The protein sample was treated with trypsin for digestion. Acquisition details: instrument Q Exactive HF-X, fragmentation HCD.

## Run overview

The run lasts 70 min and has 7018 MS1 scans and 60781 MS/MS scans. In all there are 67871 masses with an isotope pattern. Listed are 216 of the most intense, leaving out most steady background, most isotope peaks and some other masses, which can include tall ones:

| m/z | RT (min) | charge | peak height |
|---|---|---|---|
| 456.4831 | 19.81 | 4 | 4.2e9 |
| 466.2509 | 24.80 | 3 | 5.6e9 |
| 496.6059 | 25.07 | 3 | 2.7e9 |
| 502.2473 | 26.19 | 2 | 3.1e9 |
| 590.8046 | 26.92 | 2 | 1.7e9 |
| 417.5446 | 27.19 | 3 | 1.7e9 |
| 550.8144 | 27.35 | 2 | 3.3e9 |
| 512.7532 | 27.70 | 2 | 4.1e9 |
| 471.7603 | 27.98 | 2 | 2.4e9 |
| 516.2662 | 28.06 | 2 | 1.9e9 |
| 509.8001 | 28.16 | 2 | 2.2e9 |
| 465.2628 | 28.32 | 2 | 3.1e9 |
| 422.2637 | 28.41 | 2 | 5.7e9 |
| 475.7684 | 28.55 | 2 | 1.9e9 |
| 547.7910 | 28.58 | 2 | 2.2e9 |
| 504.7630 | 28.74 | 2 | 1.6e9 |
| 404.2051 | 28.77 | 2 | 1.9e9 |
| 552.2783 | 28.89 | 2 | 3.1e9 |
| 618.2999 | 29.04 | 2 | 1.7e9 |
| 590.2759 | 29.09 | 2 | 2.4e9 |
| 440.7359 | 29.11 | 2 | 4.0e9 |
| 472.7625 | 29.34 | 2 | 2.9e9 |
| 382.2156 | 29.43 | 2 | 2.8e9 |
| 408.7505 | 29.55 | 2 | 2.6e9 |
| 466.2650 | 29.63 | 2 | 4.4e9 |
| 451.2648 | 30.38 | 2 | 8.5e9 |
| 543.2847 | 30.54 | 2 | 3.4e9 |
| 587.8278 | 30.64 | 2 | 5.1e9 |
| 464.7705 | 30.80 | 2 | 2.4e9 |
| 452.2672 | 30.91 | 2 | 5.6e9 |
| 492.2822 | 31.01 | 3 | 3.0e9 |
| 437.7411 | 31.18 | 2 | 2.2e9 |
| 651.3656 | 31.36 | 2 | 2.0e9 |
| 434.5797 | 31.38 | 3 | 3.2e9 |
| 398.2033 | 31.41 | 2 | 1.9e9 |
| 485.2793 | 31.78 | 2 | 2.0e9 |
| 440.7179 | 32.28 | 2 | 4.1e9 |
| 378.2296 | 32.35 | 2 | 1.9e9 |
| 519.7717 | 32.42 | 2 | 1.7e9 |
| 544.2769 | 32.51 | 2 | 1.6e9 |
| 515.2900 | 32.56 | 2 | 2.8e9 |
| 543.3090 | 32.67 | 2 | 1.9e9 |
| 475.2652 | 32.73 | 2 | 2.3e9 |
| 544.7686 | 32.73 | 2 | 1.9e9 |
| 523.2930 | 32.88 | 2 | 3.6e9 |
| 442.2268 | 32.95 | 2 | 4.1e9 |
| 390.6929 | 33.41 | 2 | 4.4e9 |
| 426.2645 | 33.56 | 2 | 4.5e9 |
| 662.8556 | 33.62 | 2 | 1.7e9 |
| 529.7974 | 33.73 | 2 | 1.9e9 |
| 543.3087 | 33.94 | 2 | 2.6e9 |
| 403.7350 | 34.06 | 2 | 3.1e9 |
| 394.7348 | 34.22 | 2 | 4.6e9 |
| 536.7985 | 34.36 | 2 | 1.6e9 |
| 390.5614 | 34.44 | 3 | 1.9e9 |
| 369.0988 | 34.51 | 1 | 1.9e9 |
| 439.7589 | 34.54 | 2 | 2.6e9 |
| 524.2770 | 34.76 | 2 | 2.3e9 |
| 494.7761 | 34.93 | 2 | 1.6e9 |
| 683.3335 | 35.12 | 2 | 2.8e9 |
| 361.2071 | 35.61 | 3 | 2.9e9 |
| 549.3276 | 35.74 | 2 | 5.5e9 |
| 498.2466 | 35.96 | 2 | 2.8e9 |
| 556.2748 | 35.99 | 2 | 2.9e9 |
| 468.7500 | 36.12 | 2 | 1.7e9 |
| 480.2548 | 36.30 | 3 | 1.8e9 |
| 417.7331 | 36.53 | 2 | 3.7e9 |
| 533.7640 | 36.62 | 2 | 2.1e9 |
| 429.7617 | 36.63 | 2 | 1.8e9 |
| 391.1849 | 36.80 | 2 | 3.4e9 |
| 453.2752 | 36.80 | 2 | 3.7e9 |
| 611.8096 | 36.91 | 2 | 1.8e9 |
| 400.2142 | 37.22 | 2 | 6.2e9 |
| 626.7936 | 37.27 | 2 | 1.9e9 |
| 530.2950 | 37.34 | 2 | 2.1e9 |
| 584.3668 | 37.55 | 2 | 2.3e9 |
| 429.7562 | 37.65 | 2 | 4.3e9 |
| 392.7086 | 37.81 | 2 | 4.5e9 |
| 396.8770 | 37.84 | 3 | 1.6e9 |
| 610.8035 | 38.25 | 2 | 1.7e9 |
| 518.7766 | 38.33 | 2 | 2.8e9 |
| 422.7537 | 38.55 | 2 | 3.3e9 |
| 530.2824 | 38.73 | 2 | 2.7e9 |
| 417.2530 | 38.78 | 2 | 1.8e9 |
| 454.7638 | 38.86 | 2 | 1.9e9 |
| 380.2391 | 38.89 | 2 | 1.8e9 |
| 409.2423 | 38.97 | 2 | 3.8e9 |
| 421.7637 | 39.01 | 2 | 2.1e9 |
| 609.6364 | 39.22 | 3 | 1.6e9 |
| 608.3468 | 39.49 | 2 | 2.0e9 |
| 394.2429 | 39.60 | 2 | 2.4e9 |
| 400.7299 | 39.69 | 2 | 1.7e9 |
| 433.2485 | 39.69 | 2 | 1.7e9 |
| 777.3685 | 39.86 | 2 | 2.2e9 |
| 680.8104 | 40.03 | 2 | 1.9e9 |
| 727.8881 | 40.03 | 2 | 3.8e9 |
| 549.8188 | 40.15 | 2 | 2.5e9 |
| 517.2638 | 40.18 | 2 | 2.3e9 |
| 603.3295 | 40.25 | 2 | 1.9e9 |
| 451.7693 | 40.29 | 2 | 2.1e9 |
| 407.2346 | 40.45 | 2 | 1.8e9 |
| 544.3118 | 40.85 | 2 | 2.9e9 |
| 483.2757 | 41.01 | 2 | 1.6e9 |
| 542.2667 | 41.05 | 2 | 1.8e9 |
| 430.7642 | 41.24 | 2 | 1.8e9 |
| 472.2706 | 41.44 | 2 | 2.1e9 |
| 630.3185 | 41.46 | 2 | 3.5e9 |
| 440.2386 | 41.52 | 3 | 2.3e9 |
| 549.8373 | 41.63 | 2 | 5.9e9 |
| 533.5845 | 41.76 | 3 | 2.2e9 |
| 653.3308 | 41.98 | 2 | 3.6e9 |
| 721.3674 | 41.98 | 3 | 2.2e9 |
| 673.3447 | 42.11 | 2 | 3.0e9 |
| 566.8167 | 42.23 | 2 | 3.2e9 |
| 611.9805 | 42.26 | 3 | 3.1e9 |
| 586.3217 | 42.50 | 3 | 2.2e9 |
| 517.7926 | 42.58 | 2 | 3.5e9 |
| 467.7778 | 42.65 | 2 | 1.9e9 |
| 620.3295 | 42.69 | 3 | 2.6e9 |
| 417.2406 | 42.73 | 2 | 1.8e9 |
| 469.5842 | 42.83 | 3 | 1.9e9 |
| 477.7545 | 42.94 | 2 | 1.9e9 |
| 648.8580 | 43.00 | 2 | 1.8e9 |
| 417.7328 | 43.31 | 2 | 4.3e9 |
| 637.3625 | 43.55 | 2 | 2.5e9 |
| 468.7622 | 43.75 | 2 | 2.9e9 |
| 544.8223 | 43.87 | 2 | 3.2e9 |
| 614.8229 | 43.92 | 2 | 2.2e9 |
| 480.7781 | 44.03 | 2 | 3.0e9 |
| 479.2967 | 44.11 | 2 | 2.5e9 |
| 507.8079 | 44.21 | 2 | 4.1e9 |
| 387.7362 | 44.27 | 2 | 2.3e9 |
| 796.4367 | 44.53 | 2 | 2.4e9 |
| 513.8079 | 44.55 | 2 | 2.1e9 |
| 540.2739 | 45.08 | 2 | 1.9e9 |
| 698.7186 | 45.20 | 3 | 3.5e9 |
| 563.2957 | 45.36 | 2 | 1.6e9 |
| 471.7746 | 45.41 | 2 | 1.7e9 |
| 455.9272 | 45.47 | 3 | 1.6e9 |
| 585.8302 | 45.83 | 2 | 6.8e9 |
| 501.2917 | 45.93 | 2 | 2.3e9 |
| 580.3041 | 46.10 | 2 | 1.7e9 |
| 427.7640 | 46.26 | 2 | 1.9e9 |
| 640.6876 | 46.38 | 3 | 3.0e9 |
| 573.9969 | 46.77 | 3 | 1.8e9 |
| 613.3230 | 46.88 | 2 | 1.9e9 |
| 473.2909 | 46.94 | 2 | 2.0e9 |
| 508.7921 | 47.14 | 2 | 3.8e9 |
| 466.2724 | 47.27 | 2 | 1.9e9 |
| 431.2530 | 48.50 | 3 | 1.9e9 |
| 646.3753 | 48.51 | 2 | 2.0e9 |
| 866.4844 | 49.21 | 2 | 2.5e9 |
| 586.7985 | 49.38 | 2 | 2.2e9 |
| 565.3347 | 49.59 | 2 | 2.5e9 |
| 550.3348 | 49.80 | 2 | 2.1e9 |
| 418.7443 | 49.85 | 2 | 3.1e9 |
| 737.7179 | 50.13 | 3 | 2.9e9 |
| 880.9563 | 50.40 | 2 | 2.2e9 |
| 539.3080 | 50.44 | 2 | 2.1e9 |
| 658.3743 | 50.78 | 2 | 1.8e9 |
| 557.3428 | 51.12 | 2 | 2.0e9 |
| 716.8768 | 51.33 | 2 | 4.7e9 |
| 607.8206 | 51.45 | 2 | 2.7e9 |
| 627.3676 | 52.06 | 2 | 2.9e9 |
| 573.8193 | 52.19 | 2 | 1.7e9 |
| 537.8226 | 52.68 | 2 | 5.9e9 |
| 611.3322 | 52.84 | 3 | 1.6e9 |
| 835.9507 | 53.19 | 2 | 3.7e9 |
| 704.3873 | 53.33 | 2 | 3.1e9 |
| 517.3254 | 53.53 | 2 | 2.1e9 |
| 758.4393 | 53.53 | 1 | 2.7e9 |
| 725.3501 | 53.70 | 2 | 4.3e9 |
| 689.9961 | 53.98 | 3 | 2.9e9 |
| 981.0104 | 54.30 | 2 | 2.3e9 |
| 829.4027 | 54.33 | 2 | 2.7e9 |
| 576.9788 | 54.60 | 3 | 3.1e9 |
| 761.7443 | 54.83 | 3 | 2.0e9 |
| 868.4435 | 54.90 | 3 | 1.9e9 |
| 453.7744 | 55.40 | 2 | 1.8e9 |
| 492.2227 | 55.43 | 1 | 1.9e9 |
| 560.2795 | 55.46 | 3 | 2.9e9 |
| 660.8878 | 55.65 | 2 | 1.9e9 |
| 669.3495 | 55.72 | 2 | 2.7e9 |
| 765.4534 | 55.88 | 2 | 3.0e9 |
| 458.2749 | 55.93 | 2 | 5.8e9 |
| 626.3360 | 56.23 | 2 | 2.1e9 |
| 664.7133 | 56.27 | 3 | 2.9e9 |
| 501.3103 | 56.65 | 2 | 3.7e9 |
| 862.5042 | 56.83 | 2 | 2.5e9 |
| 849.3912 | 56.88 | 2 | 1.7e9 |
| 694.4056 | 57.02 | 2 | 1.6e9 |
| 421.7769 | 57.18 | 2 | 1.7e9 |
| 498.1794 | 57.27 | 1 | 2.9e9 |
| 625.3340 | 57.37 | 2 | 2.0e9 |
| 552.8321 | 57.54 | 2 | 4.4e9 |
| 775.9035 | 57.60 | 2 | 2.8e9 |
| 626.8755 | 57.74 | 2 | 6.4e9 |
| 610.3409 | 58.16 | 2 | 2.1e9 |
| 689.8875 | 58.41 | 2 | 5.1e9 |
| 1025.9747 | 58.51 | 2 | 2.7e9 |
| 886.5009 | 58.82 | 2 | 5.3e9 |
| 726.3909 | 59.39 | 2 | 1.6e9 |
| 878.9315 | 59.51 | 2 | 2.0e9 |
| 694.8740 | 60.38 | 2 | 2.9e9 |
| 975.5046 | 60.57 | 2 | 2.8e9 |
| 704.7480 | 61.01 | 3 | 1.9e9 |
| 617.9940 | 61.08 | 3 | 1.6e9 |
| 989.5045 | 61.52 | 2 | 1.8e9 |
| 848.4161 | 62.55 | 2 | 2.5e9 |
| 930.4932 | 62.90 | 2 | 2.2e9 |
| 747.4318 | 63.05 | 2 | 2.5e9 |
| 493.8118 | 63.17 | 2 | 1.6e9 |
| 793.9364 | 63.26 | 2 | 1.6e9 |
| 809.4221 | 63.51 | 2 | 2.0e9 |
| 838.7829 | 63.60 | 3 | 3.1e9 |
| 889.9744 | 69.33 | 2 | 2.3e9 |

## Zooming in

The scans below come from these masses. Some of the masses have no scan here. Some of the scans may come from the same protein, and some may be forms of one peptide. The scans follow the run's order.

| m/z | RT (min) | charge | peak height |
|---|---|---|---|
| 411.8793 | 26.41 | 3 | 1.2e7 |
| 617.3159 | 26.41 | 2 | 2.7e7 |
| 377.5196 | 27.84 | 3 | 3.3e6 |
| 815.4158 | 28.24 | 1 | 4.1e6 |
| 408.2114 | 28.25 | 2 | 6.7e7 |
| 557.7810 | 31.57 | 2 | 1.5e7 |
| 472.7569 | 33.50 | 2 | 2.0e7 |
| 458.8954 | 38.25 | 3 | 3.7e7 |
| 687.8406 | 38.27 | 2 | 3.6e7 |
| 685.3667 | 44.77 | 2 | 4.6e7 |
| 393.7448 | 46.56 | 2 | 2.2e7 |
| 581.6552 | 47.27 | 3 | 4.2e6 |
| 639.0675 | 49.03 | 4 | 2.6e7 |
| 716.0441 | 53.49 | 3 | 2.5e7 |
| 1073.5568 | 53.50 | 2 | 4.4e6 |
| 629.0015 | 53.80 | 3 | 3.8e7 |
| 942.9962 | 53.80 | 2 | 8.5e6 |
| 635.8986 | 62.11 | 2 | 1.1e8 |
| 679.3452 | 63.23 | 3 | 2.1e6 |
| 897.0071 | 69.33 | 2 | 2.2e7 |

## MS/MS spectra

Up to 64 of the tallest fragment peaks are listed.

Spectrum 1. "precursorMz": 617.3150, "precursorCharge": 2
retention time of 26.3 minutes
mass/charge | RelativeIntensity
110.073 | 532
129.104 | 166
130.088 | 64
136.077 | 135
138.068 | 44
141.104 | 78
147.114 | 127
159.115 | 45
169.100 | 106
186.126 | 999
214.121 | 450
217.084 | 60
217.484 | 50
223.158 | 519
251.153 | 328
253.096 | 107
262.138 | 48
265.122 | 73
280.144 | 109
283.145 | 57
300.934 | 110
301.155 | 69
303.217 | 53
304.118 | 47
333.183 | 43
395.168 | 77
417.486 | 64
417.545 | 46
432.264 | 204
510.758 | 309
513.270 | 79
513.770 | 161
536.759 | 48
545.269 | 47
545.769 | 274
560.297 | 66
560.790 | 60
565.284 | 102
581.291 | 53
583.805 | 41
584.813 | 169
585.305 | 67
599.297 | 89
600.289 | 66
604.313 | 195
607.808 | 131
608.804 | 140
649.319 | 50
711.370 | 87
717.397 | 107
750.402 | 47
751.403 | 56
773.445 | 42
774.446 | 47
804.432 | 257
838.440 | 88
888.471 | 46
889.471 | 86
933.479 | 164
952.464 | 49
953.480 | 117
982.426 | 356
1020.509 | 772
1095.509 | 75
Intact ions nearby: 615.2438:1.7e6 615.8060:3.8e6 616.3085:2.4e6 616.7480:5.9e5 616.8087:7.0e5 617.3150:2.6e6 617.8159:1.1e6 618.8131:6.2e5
Proposed sequence: NVSESLGDERK
Probability: 0.99
Fragment annotation: 129.104 is y1-H2O, 130.088 is y1-NH3, 147.114 is y1, 186.126 is a2, 214.121 is b2, 217.084 is SE internal, 283.145 is b3-H2O, 301.155 is b3, 303.217 is y2, 304.118 is SES internal, 432.264 is y3, 510.758 is y9++, 560.297 is y10++, 604.313 is y5, 608.804 is precursor-NH3++, 717.397 is y6, 804.432 is y7, 933.479 is y8, 1020.509 is y9

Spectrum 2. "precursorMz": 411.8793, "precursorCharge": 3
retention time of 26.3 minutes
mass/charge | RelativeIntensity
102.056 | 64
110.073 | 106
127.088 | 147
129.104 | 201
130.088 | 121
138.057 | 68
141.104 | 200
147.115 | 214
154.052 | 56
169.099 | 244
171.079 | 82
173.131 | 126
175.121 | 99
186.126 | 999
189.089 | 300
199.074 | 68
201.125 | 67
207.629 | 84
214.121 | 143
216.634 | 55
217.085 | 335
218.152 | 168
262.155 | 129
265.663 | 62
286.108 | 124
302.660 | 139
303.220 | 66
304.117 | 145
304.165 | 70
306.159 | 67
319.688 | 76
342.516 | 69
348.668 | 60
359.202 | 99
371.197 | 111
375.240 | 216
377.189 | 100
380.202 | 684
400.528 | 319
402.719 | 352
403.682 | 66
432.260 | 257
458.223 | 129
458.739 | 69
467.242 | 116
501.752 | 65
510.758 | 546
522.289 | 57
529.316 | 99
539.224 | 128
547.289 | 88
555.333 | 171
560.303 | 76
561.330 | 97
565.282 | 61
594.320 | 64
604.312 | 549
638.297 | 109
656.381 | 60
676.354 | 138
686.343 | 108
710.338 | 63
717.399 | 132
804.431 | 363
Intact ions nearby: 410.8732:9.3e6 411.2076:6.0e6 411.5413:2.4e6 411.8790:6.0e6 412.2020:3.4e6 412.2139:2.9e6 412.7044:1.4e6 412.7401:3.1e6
Same neutral mass as scan 1, in a different charge state and at about the same time. Shared peaks include scan 1's b2, y1, y2, y3, y5, y6, y7 and y9++.
Proposed sequence: NVSESLGDERK
Probability: 0.99
Fragment annotation: 102.056 is Imm-E, 129.104 is y1-H2O, 130.088 is y1-NH3, 147.115 is y1, 173.131 is SL-CO internal, 186.126 is a2, 189.089 is SE-CO internal, 199.074 is SE-H2O internal, 201.125 is SL internal, 207.629 is y3-H2O++, 214.121 is b2, 216.634 is y3++, 217.085 is SE internal, 286.108 is SES-H2O internal, 302.660 is y5++, 303.220 is y2, 304.117 is SES internal, 359.202 is y6++, 402.719 is y7++, 432.260 is y3, 467.242 is y8++, 501.752 is y9-H2O++, 510.758 is y9++, 547.289 is y4, 604.312 is y5, 717.399 is y6, 804.431 is y7

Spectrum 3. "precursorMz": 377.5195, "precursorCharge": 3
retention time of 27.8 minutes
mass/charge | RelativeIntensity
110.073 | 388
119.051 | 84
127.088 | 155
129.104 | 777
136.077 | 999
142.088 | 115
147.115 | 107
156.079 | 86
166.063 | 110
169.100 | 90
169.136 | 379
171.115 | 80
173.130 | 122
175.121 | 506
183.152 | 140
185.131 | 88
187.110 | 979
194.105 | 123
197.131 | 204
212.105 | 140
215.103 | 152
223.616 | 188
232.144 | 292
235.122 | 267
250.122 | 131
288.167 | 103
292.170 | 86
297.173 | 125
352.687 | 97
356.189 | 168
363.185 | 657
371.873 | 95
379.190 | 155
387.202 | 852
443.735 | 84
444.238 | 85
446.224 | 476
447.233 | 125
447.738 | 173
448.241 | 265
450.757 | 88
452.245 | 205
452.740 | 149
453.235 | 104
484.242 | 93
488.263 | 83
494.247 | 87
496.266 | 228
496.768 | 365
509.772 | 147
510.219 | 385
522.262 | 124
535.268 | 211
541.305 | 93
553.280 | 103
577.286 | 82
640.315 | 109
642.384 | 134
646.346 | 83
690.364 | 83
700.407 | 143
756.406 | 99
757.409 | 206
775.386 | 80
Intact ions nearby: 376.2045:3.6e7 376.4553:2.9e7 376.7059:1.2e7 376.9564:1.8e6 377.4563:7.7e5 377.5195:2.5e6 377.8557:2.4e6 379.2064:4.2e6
Proposed sequence: YKETVM[Oxidation]MGR
Probability: 0.98
Fragment annotation: 136.077 is Imm-Y, 175.121 is y1, 232.144 is y2, 292.170 is b2, 356.189 is precursor-CH4SO+++, 363.185 is y3, 446.224 is y4-CH4SO, 452.245 is y8-CH4SO++, 484.242 is y8++, 510.219 is y4, 522.262 is b4, 646.346 is y6-CH4SO, 775.386 is y7-CH4SO

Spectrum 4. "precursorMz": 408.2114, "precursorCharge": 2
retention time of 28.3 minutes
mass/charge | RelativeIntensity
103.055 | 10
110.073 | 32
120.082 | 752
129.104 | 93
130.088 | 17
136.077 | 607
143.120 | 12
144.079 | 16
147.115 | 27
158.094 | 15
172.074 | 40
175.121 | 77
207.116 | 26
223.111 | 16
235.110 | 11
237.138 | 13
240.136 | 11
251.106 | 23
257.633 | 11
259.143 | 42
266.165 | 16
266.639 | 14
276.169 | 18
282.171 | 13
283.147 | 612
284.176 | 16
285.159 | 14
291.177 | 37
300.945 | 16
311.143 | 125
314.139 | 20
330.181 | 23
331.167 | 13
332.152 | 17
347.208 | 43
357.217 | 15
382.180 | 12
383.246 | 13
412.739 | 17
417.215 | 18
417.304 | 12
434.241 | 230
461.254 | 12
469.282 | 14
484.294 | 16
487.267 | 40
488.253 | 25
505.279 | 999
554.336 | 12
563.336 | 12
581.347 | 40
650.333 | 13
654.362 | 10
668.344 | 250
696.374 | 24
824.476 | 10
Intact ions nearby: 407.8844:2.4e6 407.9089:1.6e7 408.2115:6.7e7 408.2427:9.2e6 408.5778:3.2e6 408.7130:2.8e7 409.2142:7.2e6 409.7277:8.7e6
Proposed sequence: FYASATR
Probability: 0.99
Fragment annotation: 120.082 is Imm-F, 136.077 is Imm-Y, 158.094 is y1-NH3, 175.121 is y1, 207.116 is YA-CO internal, 235.110 is YA internal, 259.143 is y2-NH3, 276.169 is y2, 283.147 is a2, 311.143 is b2, 330.181 is y3-NH3, 331.167 is ASAT internal, 347.208 is y3, 382.180 is b3, 417.215 is y4-NH3, 434.241 is y4, 487.267 is y5-H2O, 488.253 is y5-NH3, 505.279 is y5, 650.333 is y6-H2O, 668.344 is y6

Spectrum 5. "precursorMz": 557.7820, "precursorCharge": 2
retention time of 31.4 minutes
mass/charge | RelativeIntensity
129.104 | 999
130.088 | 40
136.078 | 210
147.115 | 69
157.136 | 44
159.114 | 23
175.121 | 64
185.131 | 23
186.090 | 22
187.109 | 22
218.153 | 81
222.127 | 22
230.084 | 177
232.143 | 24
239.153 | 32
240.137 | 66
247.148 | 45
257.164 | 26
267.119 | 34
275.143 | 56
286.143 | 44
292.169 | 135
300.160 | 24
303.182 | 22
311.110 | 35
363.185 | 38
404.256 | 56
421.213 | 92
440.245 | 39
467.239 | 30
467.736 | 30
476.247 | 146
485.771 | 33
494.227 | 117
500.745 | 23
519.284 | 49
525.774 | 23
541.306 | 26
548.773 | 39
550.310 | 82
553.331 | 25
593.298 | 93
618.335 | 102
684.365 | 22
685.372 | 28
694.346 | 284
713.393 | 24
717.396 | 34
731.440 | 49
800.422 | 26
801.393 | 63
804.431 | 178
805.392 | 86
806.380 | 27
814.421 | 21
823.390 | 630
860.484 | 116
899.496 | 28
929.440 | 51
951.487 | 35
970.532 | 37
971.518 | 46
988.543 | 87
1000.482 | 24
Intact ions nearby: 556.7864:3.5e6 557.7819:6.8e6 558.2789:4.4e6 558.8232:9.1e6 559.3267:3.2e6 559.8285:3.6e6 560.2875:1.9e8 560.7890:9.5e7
Relative to scan 3, the neutral mass is about 15.99 Da lighter. Recurring here: scan 3's b2, y1, y2 and y3. Shifted by that mass, divided by the ion's charge: that scan's y4 to 494.227, y8++ to 476.247.
Proposed sequence: YKETVMMGR
Probability: 0.99
Fragment annotation: 136.078 is Imm-Y, 175.121 is y1, 232.143 is y2, 275.143 is b2-NH3, 292.169 is b2, 363.185 is y3, 421.213 is b3, 467.239 is y8-H2O++, 467.736 is y8-NH3++, 476.247 is y8++, 494.227 is y4, 548.773 is precursor-H2O++, 593.298 is y5, 694.346 is y6, 823.390 is y7, 951.487 is y8
Looks chimeric with: LADEMIHQR (2+, m/z 556.79): 185.131 is b2, 300.160 is b3, 303.182 is y2, 440.245 is y3, 553.331 is y4, 684.365 is y5

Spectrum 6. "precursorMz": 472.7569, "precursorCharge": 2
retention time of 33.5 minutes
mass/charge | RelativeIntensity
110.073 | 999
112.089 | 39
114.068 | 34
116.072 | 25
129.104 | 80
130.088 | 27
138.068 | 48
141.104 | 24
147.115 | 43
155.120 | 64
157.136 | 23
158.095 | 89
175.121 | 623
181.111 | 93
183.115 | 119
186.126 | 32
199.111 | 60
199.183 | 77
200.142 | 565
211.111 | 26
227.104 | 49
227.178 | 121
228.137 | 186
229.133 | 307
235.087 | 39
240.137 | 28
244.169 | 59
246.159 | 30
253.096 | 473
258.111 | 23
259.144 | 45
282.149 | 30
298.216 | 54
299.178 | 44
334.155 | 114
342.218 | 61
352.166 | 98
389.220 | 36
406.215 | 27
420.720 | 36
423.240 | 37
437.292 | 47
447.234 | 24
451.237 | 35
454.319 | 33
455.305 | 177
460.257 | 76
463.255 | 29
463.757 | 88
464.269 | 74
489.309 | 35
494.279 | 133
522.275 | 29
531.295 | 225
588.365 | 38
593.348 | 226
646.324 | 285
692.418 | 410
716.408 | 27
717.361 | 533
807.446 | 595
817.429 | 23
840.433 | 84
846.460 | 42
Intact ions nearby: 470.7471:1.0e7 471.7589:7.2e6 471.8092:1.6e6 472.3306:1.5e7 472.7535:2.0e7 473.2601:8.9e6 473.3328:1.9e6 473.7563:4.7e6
Proposed sequence: HDVVAFTR
Probability: 0.99
Fragment annotation: 110.073 is Imm-H, 112.089 is Imm-R-NH3, 158.095 is y1-NH3, 175.121 is y1, 235.087 is b2-H2O, 253.096 is b2, 259.144 is y2-NH3, 334.155 is b3-H2O, 352.166 is b3, 406.215 is y3-NH3, 423.240 is y3, 451.237 is b4, 463.757 is precursor-H2O++, 494.279 is y4, 522.275 is b5, 593.348 is y5, 692.418 is y6, 807.446 is y7
Looks chimeric with: NLADAAVDR (2+, m/z 472.75): 228.137 is b2, 299.178 is b3, 389.220 is y3, 460.257 is y4, 531.295 is y5, 646.324 is y6, 717.361 is y7

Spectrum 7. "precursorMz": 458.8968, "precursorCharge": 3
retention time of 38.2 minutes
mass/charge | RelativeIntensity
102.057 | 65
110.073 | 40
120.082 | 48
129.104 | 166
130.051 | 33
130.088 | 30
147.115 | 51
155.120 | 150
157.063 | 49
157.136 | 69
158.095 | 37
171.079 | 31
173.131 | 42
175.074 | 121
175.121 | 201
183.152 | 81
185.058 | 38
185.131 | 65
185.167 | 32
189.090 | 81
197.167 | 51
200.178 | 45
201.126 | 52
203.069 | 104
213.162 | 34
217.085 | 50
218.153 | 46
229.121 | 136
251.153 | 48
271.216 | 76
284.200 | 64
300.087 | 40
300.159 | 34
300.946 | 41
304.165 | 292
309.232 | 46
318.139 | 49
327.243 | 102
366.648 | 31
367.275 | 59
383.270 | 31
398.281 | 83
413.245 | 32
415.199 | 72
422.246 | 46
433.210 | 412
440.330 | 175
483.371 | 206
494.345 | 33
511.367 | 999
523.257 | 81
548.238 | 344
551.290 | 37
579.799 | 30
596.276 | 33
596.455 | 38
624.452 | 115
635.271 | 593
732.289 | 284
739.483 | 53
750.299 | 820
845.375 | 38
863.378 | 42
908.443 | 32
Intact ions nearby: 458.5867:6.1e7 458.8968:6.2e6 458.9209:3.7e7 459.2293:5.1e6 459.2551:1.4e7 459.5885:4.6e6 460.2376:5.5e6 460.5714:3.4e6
Proposed sequence: SEIHEVEEGFAK
Probability: 0.90
Fragment annotation: 102.057 is Imm-E, 110.073 is Imm-H, 120.082 is Imm-F, 129.104 is y1-H2O, 130.088 is y1-NH3, 147.115 is y1, 189.090 is a2, 201.126 is y2-NH3, 217.085 is b2, 218.153 is y2, 422.246 is y4, 523.257 is y9++, 551.290 is y5, 579.799 is y10++, 596.276 is b5, 908.443 is y8
Looks chimeric with: KVVLAIDSDEER (3+, m/z 458.58): 175.121 is y1, 304.165 is y2, 327.243 is b3, 433.210 is y3, 440.330 is b4, 511.367 is b5, 548.238 is y4, 624.452 is b6, 635.271 is y5, 739.483 is b7, 750.299 is y6

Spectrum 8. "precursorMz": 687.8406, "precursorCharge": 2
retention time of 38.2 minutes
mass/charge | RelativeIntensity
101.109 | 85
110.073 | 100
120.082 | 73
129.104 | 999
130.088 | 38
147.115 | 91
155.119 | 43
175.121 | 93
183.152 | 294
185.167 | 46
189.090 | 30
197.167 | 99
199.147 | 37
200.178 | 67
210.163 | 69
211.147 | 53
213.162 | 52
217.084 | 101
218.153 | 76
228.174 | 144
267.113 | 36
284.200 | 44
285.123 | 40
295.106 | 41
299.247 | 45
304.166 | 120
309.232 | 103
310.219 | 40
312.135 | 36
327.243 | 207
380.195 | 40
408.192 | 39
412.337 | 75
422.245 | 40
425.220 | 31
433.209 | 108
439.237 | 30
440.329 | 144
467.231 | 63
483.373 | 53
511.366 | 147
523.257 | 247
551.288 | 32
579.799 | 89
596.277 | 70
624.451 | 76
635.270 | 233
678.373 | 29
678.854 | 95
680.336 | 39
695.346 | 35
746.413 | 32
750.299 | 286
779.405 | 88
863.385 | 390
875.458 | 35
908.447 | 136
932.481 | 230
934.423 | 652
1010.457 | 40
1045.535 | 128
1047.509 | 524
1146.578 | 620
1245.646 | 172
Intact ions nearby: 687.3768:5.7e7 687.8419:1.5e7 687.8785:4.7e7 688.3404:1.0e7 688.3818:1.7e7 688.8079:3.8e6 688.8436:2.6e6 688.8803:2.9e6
Same neutral mass as scan 7, in a different charge state and at about the same time. Shared peaks include that scan's b5, y1, y2, y4, y5, y8, y9++ and y10++.
Proposed sequence: SEIHEVEEGFAK
Probability: 0.99
Fragment annotation: 101.109 is Imm-K, 110.073 is Imm-H, 120.082 is Imm-F, 129.104 is y1-H2O, 130.088 is y1-NH3, 147.115 is y1, 189.090 is a2, 217.084 is b2, 218.153 is y2, 422.245 is y4, 439.237 is a4, 467.231 is b4, 523.257 is y9++, 551.288 is y5, 579.799 is y10++, 596.277 is b5, 680.336 is y6, 695.346 is b6, 779.405 is y7, 908.447 is y8, 1010.457 is b9
Looks chimeric with: KVVLAIDSDEER (2+, m/z 687.38): 175.121 is y1, 228.174 is b2, 304.166 is y2, 327.243 is b3, 433.209 is y3, 440.329 is b4, 511.366 is b5, 624.451 is b6, 635.270 is y5, 750.299 is y6, 863.385 is y7, 934.423 is y8, 1047.509 is y9, 1146.578 is y10, 1245.646 is y11

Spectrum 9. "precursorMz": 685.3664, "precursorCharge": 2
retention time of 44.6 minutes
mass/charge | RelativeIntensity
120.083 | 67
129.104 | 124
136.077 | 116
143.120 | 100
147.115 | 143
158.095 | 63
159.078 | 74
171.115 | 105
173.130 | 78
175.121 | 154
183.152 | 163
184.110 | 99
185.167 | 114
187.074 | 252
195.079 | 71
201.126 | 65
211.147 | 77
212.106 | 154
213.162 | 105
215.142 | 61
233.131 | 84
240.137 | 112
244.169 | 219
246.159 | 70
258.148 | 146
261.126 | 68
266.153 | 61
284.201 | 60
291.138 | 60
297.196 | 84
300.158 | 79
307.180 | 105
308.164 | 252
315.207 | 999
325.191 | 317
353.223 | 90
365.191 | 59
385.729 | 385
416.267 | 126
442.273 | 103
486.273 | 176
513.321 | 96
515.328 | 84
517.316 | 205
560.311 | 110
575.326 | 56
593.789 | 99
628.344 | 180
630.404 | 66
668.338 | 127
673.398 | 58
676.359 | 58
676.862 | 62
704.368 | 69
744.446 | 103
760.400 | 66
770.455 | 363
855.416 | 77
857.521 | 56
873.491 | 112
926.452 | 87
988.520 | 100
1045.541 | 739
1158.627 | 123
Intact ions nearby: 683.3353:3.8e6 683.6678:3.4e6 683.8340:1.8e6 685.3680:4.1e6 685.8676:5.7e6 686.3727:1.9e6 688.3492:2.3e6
Proposed sequence: NPIGDENITGLAR
Probability: 0.99
Fragment annotation: 158.095 is y1-NH3, 175.121 is y1, 184.110 is a2, 195.079 is b2-NH3, 212.106 is b2, 246.159 is y2, 297.196 is a3, 307.180 is b3-H2O, 308.164 is b3-NH3, 325.191 is b3, 365.191 is b4-NH3, 416.267 is y4, 517.316 is y5, 628.344 is y12++, 630.404 is y6, 676.359 is precursor-H2O++, 676.862 is precursor-H2O++ isotope, 744.446 is y7, 873.491 is y8, 988.520 is y9, 1045.541 is y10, 1158.627 is y11

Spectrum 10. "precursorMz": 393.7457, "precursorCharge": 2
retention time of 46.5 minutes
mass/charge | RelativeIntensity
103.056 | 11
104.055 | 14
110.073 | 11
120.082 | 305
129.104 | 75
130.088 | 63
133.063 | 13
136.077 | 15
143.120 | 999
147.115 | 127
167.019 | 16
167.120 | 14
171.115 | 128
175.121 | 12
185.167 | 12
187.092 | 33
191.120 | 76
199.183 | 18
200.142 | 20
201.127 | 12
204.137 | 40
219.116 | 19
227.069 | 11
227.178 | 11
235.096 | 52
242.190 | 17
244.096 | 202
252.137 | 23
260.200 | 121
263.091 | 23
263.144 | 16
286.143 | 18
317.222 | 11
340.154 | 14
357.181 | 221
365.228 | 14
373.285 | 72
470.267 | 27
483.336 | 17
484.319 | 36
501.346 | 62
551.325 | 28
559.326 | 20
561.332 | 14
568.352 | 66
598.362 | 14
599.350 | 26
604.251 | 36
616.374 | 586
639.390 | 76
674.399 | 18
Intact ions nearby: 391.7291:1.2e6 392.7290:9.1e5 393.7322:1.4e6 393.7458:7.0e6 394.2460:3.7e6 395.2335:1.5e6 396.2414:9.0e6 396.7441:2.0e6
Proposed sequence: GIDQLLK
Probability: 0.90
Fragment annotation: 129.104 is y1-H2O, 130.088 is y1-NH3, 143.120 is a2, 147.115 is y1, 171.115 is b2, 199.183 is LL-CO internal, 227.178 is LL internal, 242.190 is y2-H2O, 244.096 is DQ internal, 260.200 is y2, 286.143 is b3, 357.181 is IDQ internal, 373.285 is y3, 470.267 is IDQL internal, 483.336 is y4-H2O, 484.319 is y4-NH3, 501.346 is y4, 598.362 is y5-H2O, 599.350 is y5-NH3, 616.374 is y5

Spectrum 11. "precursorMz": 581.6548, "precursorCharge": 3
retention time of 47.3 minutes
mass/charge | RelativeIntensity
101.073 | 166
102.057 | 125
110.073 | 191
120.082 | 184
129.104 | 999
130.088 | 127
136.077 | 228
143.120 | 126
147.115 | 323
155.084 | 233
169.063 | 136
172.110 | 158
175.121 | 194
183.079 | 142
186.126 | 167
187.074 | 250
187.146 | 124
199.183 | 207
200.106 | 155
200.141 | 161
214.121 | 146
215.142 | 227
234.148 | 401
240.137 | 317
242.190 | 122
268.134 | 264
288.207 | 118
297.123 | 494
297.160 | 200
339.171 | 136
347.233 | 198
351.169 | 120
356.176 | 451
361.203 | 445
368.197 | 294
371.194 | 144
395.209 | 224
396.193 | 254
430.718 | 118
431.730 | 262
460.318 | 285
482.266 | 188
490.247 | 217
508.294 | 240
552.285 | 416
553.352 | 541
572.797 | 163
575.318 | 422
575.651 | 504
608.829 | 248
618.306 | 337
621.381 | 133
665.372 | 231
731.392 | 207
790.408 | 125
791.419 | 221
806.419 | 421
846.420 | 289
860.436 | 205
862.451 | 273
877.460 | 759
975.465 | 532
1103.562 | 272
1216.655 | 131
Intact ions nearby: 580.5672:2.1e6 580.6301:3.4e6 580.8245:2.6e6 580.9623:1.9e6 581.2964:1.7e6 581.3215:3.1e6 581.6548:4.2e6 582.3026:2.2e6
Proposed sequence: QANVIIKEDLQEWR with an M+1 precursor
Probability: 0.99
Fragment annotation: 101.073 is a1, 102.057 is Imm-E, 172.110 is a2, 175.121 is y1, 183.079 is b2-NH3, 200.106 is b2, 297.123 is b3-NH3, 361.203 is y2, 371.194 is LQE internal, 395.209 is b4-H2O, 396.193 is b4-NH3, 490.247 is y3, 508.294 is b5-H2O, 552.285 is y8++, 575.318 is precursor-H2O+++, 575.651 is precursor-H2O+++ isotope, 608.829 is y9++, 618.306 is y4, 621.381 is b6-H2O, 665.372 is y10++, 731.392 is y5, 846.420 is y6, 975.465 is y7, 1103.562 is y8, 1216.655 is y9

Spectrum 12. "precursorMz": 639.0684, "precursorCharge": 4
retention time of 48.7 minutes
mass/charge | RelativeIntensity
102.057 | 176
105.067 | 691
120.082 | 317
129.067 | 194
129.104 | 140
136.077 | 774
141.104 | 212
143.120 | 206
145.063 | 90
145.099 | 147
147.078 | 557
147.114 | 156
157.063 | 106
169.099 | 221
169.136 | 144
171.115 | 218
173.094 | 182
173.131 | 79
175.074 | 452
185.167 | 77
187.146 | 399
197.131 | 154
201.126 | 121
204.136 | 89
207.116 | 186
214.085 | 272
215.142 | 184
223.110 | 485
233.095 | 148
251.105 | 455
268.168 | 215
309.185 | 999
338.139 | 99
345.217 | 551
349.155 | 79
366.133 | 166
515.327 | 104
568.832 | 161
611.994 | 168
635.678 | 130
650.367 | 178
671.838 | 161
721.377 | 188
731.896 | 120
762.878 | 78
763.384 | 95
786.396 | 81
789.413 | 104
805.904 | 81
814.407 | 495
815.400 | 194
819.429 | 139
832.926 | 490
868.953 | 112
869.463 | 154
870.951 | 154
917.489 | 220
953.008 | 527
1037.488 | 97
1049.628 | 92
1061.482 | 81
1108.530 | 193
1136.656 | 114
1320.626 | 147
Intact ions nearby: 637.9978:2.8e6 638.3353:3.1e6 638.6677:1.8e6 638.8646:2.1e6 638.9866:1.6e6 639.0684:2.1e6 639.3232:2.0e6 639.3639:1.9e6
Proposed sequence: no confident match

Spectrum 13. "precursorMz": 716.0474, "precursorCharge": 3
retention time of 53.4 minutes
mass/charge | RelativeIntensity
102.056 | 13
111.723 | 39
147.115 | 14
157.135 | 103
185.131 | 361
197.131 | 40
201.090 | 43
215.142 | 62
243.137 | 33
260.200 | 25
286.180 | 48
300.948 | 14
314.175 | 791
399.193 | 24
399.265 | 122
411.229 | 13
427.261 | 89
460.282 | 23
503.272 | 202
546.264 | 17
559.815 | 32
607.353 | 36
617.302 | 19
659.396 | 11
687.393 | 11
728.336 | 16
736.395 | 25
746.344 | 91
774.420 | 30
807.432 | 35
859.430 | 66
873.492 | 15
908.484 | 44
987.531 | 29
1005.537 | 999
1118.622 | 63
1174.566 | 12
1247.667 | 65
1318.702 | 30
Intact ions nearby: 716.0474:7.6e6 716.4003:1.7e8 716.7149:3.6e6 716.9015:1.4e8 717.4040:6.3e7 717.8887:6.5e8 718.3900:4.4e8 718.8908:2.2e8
Proposed sequence: WIHYGLTSTDVVDTAQALR
Probability: 0.60
Fragment annotation: 659.396 is y6, 736.395 is y14-H2O++, 774.420 is y7, 873.492 is y8, 1174.566 is b10

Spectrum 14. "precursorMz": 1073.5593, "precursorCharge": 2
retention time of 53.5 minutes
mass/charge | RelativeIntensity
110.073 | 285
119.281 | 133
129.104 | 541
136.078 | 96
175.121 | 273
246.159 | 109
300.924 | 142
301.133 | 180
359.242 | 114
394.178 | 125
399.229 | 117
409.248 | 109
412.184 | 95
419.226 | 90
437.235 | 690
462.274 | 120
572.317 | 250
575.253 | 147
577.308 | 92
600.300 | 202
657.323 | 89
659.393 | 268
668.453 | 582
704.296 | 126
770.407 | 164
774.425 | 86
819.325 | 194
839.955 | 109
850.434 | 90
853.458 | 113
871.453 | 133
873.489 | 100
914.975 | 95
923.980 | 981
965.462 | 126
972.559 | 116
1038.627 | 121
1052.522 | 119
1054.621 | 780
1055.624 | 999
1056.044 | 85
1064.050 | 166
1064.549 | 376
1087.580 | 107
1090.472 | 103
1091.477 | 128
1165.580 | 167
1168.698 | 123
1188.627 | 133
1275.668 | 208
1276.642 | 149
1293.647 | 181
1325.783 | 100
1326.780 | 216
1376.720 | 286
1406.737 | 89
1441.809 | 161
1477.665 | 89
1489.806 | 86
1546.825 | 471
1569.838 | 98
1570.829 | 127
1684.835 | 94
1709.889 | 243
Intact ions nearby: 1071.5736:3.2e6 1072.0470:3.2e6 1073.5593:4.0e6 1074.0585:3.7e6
Proposed sequence: WIHYGLTSTDVVDTAQALR
Probability: 0.99
Fragment annotation: 110.073 is Imm-H, 136.078 is Imm-Y, 175.121 is y1, 301.133 is HY internal, 359.242 is y3, 419.226 is b3-H2O, 437.235 is b3, 600.300 is b4, 657.323 is b5, 659.393 is y6, 770.407 is b6, 774.425 is y7, 871.453 is b7, 873.489 is y8, 914.975 is y17-H2O++, 923.980 is y17++, 972.559 is y9, 1064.549 is precursor-H2O++, 1087.580 is y10, 1188.627 is y11, 1275.668 is y12, 1376.720 is y13, 1489.806 is y14, 1546.825 is y15, 1709.889 is y16

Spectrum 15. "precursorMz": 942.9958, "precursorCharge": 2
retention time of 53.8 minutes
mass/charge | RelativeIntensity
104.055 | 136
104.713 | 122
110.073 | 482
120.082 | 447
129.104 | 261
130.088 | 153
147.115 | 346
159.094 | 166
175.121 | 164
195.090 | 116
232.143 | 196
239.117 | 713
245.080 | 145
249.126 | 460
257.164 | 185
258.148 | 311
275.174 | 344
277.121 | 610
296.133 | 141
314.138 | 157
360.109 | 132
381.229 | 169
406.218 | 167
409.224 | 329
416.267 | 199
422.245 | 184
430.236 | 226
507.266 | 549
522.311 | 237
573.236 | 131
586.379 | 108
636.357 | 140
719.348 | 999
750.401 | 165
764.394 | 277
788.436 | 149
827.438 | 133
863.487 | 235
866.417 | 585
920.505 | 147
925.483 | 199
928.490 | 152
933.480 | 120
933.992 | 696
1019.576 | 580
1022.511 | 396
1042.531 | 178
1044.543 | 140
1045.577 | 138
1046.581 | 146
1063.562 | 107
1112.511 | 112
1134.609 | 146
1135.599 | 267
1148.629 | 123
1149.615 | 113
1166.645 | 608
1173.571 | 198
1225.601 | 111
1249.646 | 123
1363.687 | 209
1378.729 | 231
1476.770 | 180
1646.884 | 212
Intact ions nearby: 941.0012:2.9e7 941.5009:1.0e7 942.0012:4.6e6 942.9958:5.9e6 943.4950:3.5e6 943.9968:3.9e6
Proposed sequence: HTGILNNLGVFPDTMQK
Probability: 0.99
Fragment annotation: 104.055 is Imm-M, 110.073 is Imm-H, 120.082 is Imm-F, 129.104 is y1-H2O, 130.088 is y1-NH3, 147.115 is y1, 239.117 is b2, 257.164 is y2-H2O, 258.148 is y2-NH3, 275.174 is y2, 314.138 is PDT internal, 381.229 is a4, 406.218 is y3, 409.224 is b4, 507.266 is y4, 522.311 is b5, 636.357 is b6, 719.348 is y6, 750.401 is b7, 863.487 is b8, 866.417 is y7, 920.505 is b9, 933.992 is precursor-H2O++, 1019.576 is b10, 1022.511 is y9, 1135.599 is y10, 1148.629 is b11-H2O, 1149.615 is b11-NH3, 1166.645 is b11, 1249.646 is y11, 1363.687 is y12, 1378.729 is b13, 1476.770 is y13, 1646.884 is y15
Looks chimeric with: DDEWGM[Oxidation]AQFSDGIALGR (2+, m/z 942.43): 175.121 is y1, 232.143 is y2, 360.109 is b3, 416.267 is y4, 586.379 is y6, 788.436 is y8, 1063.562 is y10, 1134.609 is y11

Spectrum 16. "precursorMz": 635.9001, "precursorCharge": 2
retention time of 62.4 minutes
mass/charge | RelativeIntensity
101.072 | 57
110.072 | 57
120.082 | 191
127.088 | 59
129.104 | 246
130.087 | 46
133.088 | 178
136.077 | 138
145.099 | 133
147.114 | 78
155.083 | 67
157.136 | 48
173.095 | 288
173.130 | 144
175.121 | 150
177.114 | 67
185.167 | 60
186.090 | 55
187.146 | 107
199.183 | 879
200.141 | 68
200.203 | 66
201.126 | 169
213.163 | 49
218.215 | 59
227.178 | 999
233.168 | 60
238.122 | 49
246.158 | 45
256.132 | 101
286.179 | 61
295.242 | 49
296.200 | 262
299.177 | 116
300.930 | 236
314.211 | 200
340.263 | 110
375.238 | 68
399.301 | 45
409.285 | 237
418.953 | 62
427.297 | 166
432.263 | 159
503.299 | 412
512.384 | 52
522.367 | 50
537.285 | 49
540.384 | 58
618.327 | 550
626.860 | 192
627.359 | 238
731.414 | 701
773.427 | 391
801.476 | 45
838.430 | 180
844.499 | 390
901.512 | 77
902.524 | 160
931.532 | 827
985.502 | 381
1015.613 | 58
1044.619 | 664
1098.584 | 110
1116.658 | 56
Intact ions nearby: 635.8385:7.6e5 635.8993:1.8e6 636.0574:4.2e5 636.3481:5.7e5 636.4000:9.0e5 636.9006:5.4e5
Proposed sequence: LLLSLIDAGLSR
Probability: 0.99
Fragment annotation: 173.130 is LS-CO internal, 175.121 is y1, 199.183 is a2, 201.126 is LS internal, 227.178 is b2, 296.200 is LLS-H2O internal, 314.211 is LLS internal, 340.263 is b3, 375.238 is y3, 399.301 is a4, 409.285 is b4-H2O, 427.297 is b4, 432.263 is y4, 503.299 is y5, 512.384 is a5, 522.367 is b5-H2O, 540.384 is b5, 618.327 is y6, 731.414 is y7, 844.499 is y8, 931.532 is y9, 1044.619 is y10

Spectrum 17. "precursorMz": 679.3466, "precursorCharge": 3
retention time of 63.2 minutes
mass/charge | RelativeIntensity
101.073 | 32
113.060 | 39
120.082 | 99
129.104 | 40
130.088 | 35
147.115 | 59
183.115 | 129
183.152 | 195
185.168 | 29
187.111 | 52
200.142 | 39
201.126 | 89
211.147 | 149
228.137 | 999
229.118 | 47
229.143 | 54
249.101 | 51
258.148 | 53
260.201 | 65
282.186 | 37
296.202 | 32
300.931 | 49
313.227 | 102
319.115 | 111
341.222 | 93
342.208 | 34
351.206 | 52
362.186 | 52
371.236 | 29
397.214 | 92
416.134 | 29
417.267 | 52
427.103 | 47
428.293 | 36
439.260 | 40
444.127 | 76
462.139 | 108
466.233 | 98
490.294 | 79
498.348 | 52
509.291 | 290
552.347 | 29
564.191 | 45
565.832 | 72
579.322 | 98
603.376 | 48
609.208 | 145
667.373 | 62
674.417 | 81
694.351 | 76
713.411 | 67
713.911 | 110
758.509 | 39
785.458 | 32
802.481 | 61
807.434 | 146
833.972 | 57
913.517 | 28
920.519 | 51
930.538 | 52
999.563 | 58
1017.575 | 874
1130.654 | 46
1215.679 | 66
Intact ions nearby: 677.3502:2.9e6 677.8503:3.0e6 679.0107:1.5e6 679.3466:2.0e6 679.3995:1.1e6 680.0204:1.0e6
Proposed sequence: unassigned

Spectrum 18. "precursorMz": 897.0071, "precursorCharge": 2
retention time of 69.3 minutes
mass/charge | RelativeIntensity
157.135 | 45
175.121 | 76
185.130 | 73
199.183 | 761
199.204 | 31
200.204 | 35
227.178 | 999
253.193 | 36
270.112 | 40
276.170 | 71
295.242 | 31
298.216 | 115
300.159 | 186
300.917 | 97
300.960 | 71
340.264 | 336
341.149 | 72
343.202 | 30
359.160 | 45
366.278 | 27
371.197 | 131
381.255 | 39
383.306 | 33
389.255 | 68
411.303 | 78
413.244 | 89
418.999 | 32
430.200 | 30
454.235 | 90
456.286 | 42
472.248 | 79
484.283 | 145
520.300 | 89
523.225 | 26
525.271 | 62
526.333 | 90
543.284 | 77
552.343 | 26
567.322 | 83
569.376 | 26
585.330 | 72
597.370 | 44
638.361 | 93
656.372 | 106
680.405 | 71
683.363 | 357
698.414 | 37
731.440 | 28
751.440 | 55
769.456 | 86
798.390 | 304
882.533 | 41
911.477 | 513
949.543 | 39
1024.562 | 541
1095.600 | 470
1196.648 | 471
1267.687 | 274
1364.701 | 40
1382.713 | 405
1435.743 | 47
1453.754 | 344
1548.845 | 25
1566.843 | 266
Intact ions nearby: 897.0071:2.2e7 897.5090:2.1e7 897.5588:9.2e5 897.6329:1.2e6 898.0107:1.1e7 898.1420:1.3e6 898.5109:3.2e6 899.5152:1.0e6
Proposed sequence: IILADATAIIDYMLTR
Probability: 0.99
Fragment annotation: 157.135 is LA-CO internal, 175.121 is y1, 185.130 is LA internal, 199.183 is a2, 227.178 is b2, 276.170 is y2, 298.216 is ILA internal, 300.159 is LAD internal, 340.264 is b3, 359.160 is ADAT internal, 371.197 is LADA internal, 383.306 is a4, 389.255 is y3, 411.303 is b4, 413.244 is ILAD internal, 520.300 is y4, 523.225 is IDYM internal, 526.333 is b5, 569.376 is a6, 597.370 is b6, 680.405 is b7-H2O, 683.363 is y5, 698.414 is b7, 751.440 is b8-H2O, 769.456 is b8, 798.390 is y6, 882.533 is b9, 911.477 is y7, 1024.562 is y8, 1095.600 is y9, 1196.648 is y10, 1267.687 is y11, 1364.701 is y12-H2O, 1382.713 is y12, 1435.743 is y13-H2O, 1453.754 is y13, 1566.843 is y14

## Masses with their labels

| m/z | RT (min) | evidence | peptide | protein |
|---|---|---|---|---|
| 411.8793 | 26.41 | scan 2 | NVSESLGDERK | purB |
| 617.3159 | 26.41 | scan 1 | NVSESLGDERK | purB |
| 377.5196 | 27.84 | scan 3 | YKETVM[Oxidation]MGR | purB |
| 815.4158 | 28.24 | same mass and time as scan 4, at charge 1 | FYASATR | purB |
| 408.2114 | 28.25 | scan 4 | FYASATR | purB |
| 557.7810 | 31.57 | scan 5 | YKETVMMGR | purB |
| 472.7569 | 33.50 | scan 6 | HDVVAFTR | purB |
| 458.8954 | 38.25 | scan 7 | SEIHEVEEGFAK | purB |
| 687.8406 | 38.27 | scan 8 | SEIHEVEEGFAK | purB |
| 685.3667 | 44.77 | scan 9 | NPIGDENITGLAR | purB |
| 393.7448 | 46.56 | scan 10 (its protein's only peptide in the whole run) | GIDQLLK | UPF0122 protein KII88_03040 (A0AB35FYT0) (rests on one peptide) |
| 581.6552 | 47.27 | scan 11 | QANVIIKEDLQEWR with an M+1 precursor | purB |
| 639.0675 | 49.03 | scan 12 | unlabelled | - |
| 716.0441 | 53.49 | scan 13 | WIHYGLTSTDVVDTAQALR (uncertain) | purB, if the peptide is right |
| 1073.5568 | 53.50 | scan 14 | WIHYGLTSTDVVDTAQALR | purB |
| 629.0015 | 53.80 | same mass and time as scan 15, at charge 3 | HTGILNNLGVFPDTMQK | purB |
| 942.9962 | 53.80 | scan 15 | HTGILNNLGVFPDTMQK | purB |
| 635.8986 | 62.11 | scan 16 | LLLSLIDAGLSR | purB |
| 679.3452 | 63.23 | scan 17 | unlabelled | - |
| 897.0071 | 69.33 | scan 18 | IILADATAIIDYMLTR | purB |

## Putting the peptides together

- Scans 1, 2, 3, 4, 5, 6, 7, 8, 9, 11, 14, 15, 16 and 18: 11 peptides of Adenylosuccinate lyase (purB, A0AB35FYQ4). These scans cover residues 68-105, 108-121, 131-139, 157-163, 246-257, 270-282, 311-343 and 357-368 of its 431 residues. Scan 13 may belong here too.